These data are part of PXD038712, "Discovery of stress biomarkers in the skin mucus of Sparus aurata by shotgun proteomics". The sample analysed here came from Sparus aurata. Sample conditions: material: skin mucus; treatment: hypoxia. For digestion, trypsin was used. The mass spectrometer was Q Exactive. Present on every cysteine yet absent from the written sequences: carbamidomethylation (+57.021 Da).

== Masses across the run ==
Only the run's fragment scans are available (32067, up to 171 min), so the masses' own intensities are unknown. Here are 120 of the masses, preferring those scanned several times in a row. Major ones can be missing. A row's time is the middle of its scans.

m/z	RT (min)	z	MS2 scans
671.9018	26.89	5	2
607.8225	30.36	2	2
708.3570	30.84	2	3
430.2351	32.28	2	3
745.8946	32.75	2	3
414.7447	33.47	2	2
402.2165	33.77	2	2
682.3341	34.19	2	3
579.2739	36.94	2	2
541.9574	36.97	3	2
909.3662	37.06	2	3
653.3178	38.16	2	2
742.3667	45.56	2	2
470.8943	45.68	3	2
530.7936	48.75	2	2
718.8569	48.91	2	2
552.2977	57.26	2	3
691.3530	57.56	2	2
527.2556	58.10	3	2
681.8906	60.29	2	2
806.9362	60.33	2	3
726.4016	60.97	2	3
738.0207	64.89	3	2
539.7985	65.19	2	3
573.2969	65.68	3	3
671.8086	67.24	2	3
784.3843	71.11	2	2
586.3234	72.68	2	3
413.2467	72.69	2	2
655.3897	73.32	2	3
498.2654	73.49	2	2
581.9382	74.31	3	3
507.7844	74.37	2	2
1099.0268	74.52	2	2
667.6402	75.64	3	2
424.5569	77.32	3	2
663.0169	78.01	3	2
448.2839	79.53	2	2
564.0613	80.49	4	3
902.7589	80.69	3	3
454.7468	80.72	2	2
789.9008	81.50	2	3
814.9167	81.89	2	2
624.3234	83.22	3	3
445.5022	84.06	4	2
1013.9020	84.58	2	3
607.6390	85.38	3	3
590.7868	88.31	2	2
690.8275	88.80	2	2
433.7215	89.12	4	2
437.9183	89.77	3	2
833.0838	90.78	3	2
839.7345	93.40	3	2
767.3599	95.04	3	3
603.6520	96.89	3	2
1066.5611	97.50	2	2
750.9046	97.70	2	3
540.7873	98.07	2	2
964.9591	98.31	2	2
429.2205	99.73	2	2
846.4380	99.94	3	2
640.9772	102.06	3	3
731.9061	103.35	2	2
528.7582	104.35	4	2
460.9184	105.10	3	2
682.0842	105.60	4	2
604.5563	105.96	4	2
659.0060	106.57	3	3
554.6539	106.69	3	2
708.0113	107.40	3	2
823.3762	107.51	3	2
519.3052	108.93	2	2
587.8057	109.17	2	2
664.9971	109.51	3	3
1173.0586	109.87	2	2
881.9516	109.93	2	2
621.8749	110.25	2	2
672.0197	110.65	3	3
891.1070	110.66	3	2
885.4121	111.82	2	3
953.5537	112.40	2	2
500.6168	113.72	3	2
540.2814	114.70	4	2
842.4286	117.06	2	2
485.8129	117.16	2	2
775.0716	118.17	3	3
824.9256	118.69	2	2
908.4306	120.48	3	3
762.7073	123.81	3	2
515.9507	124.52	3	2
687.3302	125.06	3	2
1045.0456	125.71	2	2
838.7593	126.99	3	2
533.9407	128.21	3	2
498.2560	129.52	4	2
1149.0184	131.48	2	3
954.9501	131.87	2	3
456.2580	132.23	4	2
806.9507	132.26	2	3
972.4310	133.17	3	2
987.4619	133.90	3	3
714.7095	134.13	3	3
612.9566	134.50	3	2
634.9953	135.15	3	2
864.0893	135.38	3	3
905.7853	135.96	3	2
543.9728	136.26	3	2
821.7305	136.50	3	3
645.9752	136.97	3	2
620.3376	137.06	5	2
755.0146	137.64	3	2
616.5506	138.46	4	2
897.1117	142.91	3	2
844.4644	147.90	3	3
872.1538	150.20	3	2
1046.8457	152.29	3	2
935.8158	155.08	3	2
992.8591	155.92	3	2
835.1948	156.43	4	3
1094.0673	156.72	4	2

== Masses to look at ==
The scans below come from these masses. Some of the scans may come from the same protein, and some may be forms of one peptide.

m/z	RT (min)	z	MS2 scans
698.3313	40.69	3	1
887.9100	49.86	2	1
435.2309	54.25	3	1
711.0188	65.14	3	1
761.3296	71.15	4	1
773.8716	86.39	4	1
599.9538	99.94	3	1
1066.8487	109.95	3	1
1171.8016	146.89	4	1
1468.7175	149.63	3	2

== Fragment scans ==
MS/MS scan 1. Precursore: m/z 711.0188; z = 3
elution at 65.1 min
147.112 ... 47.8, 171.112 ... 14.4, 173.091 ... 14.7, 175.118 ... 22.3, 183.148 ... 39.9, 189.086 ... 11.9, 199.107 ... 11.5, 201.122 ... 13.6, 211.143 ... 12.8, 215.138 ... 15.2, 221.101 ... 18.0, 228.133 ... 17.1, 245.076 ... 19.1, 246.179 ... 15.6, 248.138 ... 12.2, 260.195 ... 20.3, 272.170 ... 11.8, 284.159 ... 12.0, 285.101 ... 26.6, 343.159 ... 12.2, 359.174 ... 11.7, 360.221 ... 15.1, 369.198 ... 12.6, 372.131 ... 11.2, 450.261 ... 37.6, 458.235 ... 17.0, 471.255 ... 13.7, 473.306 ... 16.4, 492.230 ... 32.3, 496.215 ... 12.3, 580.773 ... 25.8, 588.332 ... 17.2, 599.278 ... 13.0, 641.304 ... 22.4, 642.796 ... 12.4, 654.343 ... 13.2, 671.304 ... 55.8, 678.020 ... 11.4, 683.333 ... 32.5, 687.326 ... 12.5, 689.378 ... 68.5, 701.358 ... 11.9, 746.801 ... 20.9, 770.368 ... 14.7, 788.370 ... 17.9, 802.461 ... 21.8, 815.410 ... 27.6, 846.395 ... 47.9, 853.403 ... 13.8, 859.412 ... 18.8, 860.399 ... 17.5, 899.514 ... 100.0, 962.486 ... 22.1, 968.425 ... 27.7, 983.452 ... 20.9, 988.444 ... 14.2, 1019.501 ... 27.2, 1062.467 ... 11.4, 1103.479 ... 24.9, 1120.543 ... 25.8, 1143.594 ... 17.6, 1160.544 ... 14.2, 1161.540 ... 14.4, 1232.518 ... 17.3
Identified fragments:
147.112 y1+
246.179 y2+
360.221 y3+
473.306 y4+
588.332 y5+
689.378 y6+
802.461 y7+
899.514 y8+
450.261 y8++
471.255 b4+
687.326 b6+
788.370 b7+
859.412 b8+
988.444 b9+
1103.479 b10+
1232.518 b11+
770.368 b7-H2O+
343.159 internal NEV
654.343 internal PITDLN
Call: KNEVSETAEDEPITDLNVK
Reliability: secure
Source protein: Oxidation resistance protein 1 (OXR1, A0A671VIS8)

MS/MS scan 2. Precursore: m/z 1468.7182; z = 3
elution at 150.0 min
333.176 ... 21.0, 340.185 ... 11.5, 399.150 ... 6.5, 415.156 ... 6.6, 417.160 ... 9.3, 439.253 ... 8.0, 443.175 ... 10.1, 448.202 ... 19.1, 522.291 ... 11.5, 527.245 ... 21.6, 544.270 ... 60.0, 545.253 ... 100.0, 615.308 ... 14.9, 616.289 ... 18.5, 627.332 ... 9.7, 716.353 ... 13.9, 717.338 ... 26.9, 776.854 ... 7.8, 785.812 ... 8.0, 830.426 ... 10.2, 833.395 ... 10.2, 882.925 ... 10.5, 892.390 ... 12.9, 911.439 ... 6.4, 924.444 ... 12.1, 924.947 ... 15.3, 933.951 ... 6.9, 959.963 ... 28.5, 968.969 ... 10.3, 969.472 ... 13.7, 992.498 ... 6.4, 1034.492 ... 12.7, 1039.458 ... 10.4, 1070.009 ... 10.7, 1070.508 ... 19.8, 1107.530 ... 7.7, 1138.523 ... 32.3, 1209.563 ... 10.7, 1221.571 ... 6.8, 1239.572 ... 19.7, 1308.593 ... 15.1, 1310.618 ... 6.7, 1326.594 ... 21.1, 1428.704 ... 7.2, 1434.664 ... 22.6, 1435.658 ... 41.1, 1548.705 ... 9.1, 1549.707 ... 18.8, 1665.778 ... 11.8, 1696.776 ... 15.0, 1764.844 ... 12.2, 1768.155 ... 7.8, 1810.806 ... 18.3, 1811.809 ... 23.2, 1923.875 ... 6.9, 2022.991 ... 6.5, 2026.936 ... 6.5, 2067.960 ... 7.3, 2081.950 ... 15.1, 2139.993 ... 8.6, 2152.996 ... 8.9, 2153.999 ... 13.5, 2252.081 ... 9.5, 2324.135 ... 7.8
Identified fragments: no ion series assigned
Call: unidentified

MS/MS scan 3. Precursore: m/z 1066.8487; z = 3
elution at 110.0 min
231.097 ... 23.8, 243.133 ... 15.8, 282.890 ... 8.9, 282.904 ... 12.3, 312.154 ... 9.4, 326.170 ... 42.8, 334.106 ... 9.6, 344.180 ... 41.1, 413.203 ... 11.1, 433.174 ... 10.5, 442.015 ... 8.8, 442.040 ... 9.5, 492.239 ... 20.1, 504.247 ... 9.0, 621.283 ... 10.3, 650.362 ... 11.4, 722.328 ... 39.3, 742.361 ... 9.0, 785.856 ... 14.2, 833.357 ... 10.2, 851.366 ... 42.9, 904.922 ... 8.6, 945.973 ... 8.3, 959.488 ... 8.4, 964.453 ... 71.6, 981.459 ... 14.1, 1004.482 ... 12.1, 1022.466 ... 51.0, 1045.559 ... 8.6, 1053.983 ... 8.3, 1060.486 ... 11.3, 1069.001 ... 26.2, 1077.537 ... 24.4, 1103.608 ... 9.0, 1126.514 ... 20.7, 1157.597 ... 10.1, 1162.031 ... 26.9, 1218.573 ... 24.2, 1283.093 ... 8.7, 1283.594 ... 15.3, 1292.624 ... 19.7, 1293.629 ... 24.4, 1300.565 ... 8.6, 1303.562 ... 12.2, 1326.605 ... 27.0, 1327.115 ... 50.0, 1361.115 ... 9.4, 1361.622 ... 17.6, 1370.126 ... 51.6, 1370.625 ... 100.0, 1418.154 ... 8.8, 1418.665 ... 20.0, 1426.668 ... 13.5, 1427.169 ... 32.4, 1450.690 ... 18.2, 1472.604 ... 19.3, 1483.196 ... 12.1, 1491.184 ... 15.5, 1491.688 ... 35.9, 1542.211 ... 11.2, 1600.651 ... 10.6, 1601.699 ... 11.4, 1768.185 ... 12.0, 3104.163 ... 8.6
Identified fragments: no ion series assigned
Call: no reliable match

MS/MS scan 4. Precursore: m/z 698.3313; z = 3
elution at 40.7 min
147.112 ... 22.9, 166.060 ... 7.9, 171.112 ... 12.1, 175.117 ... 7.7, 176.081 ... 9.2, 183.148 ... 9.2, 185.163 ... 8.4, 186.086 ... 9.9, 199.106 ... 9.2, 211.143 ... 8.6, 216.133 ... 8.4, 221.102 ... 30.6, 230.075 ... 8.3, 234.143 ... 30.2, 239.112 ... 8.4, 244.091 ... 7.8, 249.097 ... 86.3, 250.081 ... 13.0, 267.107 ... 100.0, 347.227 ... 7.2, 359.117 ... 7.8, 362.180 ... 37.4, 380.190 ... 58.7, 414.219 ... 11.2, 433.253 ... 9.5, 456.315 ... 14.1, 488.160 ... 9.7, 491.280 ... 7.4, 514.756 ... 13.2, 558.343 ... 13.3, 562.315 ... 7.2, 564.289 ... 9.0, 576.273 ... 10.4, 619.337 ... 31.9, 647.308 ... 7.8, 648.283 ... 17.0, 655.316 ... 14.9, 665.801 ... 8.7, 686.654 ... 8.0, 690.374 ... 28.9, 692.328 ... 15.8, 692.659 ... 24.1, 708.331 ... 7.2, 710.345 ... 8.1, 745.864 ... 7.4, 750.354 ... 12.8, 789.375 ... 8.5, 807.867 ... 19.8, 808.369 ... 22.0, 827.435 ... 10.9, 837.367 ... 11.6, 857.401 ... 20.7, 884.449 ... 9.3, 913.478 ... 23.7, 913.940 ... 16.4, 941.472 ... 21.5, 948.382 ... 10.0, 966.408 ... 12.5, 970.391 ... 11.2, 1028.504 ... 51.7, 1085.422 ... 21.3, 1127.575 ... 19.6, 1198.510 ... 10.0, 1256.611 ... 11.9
Identified fragments:
147.112 y1+
234.143 y2+
347.227 y3+
491.280 y5+
562.315 y6+
619.337 y7+
690.374 y8+
827.435 y9+
414.219 y9++
884.449 y10+
941.472 y11+
1028.504 y12+
514.756 y12++
1127.575 y13+
564.289 y13++
1256.611 y14+
750.354 y16++
807.867 y17++
857.401 y18++
913.940 y19++
655.316 y20+++
267.107 b2+
380.190 b3+
708.331 b6+
837.367 b7+
966.408 b8+
216.133 y2-H2O+
249.097 b2-H2O+
362.180 b3-H2O+
576.273 b5-H2O+
239.112 a2+
692.328 precursor-H2O+++
692.659 precursor-NH3+++
186.086 internal GAG
230.075 internal DN
244.091 internal NE
359.117 internal DNE
488.160 internal DNEE
808.369 y17++ isotope
Call: EHLVDNEEVSGGHAGAGSLSK
Reliability: secure
Source protein: GIPC PDZ domain containing family, member 2 (GIPC2, A0A671VAG8)

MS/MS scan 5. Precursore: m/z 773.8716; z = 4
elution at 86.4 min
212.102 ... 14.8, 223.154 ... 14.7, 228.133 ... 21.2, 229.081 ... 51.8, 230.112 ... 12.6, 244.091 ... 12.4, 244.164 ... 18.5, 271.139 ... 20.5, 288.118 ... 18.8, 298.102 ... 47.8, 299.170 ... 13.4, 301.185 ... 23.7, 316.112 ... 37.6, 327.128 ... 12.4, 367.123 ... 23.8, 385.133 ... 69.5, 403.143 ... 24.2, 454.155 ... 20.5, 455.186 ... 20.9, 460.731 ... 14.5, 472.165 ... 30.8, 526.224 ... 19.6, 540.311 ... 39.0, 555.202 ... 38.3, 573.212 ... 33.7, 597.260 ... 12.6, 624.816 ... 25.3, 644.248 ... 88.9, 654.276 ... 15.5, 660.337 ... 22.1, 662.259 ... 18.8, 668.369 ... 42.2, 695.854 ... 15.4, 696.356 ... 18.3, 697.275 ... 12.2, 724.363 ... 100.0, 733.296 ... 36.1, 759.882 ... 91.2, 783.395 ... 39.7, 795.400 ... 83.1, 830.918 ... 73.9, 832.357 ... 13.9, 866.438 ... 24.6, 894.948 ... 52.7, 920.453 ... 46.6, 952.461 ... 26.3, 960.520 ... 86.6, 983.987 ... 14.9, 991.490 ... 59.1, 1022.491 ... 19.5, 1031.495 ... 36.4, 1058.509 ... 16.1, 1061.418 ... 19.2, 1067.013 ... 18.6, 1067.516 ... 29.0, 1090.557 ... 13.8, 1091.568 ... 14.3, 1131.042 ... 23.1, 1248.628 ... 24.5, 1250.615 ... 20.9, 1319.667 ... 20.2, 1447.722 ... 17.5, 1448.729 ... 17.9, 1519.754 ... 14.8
Identified fragments:
244.164 y2+
301.185 y3+
540.311 y6+
668.369 y8+
783.395 y9+
920.453 y10+
460.731 y10++
991.490 y11+
1090.557 y12+
1248.628 y14+
624.816 y14++
1319.667 y15+
660.337 y15++
695.854 y16++
1447.722 y17+
724.363 y17++
759.882 y18++
795.400 y19++
830.918 y20++
866.438 y21++
894.948 y22++
952.461 y23++
1031.495 y25++
1067.013 y26++
1131.042 y28++
229.081 b2+
316.112 b3+
403.143 b4+
662.259 b7+
733.296 b8+
832.357 b9+
1022.491 y25-H2O++
1058.509 y26-NH3++
298.102 b3-H2O+
385.133 b4-H2O+
472.165 b5-H2O+
573.212 b6-H2O+
644.248 b7-H2O+
288.118 a3+
212.102 internal AGT-H2O
228.133 internal AVG
230.112 internal AGT
244.091 internal DGA
271.139 internal GAAA
299.170 internal AAVG
696.356 y16++ isotope
1067.516 y26++ isotope
1091.568 y12+ isotope
1448.729 y17+ isotope
Call: [+42.0106]-ADSSSTAAVGAAGTDGAAAAGAAGTVAHDGAPAAGPK
Reliability: secure
Source protein: Mitogen-activated protein kinase (MAPK3, A0A671UCI2)

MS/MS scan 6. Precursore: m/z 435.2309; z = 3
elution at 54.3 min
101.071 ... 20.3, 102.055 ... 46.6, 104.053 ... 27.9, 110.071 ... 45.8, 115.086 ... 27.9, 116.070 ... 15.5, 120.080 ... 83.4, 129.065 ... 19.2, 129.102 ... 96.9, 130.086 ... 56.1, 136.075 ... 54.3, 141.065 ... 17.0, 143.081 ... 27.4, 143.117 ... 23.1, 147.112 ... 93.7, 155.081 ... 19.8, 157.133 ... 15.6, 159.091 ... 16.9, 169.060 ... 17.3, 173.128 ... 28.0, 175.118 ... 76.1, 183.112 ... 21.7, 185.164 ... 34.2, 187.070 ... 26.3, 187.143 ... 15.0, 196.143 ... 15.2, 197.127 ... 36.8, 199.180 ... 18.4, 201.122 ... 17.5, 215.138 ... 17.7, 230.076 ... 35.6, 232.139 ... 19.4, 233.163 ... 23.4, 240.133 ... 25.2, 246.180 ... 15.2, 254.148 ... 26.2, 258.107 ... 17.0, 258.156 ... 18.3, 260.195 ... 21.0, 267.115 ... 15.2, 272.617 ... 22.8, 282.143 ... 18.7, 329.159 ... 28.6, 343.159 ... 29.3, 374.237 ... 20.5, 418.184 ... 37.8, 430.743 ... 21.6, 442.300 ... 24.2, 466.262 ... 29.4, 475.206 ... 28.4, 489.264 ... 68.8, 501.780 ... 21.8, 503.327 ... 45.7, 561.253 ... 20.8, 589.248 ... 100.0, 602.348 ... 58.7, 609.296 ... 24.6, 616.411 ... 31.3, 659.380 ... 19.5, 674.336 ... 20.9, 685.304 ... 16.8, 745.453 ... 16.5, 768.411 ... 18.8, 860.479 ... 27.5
Identified fragments:
147.112 y1+
260.195 y2+
374.237 y3+
489.264 y4+
602.348 y5+
258.156 b2+
418.184 b3+
475.206 b4+
589.248 b5+
129.102 y1-H2O+
130.086 y1-NH3+
685.304 b6-NH3+
343.159 b6-NH3++
561.253 a5+
Call: RTCGNILDNLK
Reliability: secure
Source protein: Spermine synthase (SMS, A0A671TST9)

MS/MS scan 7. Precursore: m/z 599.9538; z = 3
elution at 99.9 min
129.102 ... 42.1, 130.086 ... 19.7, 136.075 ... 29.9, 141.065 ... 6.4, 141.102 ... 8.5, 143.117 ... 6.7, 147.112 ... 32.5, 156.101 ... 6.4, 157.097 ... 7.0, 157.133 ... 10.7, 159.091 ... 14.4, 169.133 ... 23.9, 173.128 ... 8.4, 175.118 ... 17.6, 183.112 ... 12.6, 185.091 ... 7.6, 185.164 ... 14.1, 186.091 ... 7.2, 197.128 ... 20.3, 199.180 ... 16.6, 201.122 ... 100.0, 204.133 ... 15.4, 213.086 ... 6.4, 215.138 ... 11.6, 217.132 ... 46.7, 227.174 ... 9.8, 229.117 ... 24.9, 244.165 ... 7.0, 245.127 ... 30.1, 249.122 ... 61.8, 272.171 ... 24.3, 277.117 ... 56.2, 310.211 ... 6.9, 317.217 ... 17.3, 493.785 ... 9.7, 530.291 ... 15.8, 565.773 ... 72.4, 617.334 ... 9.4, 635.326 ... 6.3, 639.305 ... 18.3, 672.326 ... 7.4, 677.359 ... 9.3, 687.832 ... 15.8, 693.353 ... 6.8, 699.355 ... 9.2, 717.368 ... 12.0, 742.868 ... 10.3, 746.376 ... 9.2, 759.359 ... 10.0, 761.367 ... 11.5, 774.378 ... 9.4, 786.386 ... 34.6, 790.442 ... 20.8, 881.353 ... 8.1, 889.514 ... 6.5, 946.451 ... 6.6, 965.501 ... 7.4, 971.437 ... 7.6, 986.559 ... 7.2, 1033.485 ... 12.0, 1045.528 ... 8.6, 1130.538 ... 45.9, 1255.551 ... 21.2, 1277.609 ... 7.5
Identified fragments:
147.112 y1+
617.334 y5+
746.376 y6+
946.451 y8+
1033.485 y9+
1130.538 y10+
565.773 y10++
1277.609 y11+
639.305 y11++
687.832 y12++
761.367 y13++
277.117 b2+
129.102 y1-H2O+
130.086 y1-NH3+
249.122 a2+
Call: FEFPFPSAEEAQRDK
Reliability: secure
Source protein: Coiled-coil and C2 domain-containing protein 1B (CC2D1A, A0A671TIV2)

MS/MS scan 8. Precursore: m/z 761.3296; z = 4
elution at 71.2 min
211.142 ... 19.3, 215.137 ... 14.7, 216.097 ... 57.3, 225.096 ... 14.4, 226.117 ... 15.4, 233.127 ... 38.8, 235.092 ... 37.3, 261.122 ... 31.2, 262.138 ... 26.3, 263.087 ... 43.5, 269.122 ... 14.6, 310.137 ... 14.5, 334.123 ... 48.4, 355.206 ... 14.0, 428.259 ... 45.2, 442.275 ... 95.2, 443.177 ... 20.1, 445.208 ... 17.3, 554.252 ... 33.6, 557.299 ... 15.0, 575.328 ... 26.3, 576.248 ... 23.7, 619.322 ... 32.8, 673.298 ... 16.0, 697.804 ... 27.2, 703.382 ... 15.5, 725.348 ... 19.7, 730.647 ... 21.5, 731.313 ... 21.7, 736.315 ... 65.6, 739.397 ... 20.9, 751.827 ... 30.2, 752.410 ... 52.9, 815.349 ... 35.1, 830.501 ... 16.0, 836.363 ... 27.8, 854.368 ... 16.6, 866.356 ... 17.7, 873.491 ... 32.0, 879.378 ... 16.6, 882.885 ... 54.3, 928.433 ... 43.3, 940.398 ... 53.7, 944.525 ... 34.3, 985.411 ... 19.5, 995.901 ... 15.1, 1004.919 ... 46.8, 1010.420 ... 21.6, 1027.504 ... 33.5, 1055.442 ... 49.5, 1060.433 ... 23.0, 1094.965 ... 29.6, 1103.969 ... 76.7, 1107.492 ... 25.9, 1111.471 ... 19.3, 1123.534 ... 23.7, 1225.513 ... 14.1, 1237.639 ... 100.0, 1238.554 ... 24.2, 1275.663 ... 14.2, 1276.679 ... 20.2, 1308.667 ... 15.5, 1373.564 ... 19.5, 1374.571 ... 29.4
Identified fragments:
355.206 y3+
1107.492 y9+
554.252 y9++
697.804 y12++
854.368 y15++
882.885 y16++
940.398 y17++
1004.919 y18++
1055.442 y19++
1103.969 y20++
736.315 y20+++
263.087 b2+
334.123 b3+
576.248 b5+
673.298 b6+
836.363 b7+
1094.965 y20-H2O++
1225.513 y22-NH3++
1374.571 b13-H2O+
235.092 a2+
443.177 internal PTED
445.208 internal MALE
Call: MMALEPYPTEDGGQQATDSRGEYCHAK
Reliability: secure
Source protein: mRNA cap guanine-N(7) methyltransferase (RNMT, A0A671UHD5)

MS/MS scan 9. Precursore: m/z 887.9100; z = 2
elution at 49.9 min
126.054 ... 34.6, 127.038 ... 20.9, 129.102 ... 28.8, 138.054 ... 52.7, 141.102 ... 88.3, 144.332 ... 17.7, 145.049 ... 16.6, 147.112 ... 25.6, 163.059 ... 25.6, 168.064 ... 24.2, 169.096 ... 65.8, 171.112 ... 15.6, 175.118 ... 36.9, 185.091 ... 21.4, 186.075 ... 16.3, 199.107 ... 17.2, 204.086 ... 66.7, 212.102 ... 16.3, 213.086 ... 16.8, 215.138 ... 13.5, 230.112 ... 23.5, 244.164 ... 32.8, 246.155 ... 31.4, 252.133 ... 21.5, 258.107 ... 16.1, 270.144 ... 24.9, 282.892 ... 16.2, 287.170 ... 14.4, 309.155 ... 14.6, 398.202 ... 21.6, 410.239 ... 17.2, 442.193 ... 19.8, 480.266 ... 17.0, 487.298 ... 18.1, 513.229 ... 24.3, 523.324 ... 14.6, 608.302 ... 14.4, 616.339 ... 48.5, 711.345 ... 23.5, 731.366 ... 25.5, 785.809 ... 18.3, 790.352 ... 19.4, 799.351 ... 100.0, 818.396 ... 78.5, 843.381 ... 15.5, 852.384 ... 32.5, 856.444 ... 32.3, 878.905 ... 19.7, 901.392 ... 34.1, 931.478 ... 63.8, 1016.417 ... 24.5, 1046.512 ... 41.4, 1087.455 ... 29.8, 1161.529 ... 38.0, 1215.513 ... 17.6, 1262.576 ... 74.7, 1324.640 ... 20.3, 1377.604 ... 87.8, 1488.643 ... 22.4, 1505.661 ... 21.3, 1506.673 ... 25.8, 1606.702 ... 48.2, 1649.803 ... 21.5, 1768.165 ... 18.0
Identified fragments:
175.118 y1+
246.155 y2+
487.298 y4+
616.339 y5+
731.366 y6+
818.396 y7+
931.478 y8+
1046.512 y9+
1161.529 y10+
1262.576 y11+
1377.604 y12+
1505.661 y13+
1606.702 y14+
852.384 y15++
169.096 b2+
270.144 b3+
398.202 b4+
513.229 b5+
1488.643 y13-NH3+
843.381 y15-H2O++
252.133 b3-H2O+
141.102 a2+
878.905 precursor-H2O++
171.112 internal PT-CO
199.107 internal PT
212.102 internal TQ-H2O
230.112 internal TQ
442.193 internal PTQD
1506.673 y13+ isotope
Call: APTQDTDDLSDEQIAR
Reliability: secure
Source protein: Replication factor C subunit 1 (RFC1, A0A671TF91)
Likely interfering peptide: QETGM[+15.9949]DYKPGMSPPSSAPAPPSTQADSSSCPHAR [z=4] - b2+ 258.107, y4+ 480.266, y8+ 901.392, y9+ 1016.417, y10+ 1087.455, y11+ 1215.513

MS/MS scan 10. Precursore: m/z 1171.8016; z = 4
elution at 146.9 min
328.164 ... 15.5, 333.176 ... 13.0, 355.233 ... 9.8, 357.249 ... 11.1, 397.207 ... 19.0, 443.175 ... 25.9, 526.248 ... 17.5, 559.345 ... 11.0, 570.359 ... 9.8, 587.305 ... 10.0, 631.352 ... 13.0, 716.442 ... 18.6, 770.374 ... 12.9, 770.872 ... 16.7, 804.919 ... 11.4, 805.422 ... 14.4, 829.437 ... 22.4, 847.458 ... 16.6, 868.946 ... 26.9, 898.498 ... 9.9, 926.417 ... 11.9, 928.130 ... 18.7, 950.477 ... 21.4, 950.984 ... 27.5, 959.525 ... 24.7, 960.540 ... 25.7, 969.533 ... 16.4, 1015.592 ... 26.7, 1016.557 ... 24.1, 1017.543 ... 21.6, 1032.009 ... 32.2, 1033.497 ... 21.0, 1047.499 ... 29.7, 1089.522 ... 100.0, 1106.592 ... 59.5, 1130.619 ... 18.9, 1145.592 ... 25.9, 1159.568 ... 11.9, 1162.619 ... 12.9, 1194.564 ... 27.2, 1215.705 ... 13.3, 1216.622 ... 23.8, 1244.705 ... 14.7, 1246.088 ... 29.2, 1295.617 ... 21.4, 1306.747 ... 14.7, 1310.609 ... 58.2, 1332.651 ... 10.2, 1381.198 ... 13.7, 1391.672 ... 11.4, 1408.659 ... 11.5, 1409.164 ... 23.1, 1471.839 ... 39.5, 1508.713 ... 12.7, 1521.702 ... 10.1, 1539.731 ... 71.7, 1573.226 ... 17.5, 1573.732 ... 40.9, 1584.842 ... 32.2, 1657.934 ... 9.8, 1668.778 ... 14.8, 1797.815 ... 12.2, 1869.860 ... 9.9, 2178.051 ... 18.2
Identified fragments:
357.249 y3+
587.305 y5+
829.437 y7+
1047.499 y9+
1194.564 y10+
1295.617 y11+
1539.731 y13+
770.374 y13++
1668.778 y14+
1797.815 y15+
898.498 b8+
969.533 b9+
1106.592 b10+
804.919 b14++
868.946 b15++
950.477 b16++
1032.009 b17++
2178.051 b18+
1089.522 b18++
1246.088 b21++
1310.609 b22++
1408.659 b24++
1508.713 b26++
1573.226 b27++
1521.702 y13-H2O+
926.417 y16-NH3++
397.207 internal EPVA
443.175 internal PTDE
526.248 internal PVAEE
770.872 y13++ isotope
805.422 b14++ isotope
950.984 b16++ isotope
1409.164 b24++ isotope
1573.732 b27++ isotope
Call: RISVEEALAHPYLEQYYDPTDEPVAEEPFTFSMELDDLPK
Reliability: secure
Source protein: Mitogen-activated protein kinase (MAPK3, A0A671UCI2)

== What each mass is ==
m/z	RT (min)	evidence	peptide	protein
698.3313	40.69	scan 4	EHLVDNEEVSGGHAGAGSLSK	GIPC2
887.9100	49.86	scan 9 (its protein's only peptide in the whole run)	APTQDTDDLSDEQIAR	RFC1 (rests on one peptide)
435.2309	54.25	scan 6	RTCGNILDNLK	SMS
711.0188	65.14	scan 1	KNEVSETAEDEPITDLNVK	OXR1
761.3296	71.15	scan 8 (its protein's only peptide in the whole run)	MMALEPYPTEDGGQQATDSRGEYCHAK	RNMT (rests on one peptide)
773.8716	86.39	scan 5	[+42.0106]-ADSSSTAAVGAAGTDGAAAAGAAGTVAHDGAPAAGPK	MAPK3
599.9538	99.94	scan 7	FEFPFPSAEEAQRDK	CC2D1A
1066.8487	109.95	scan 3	unlabelled	-
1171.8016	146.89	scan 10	RISVEEALAHPYLEQYYDPTDEPVAEEPFTFSMELDDLPK	MAPK3
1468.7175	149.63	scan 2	unlabelled	-

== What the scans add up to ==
- Scans 5 and 10: 2 peptides of Mitogen-activated protein kinase (MAPK3, A0A671UCI2). These scans cover residues 2-38 and 331-370 of its 394 residues.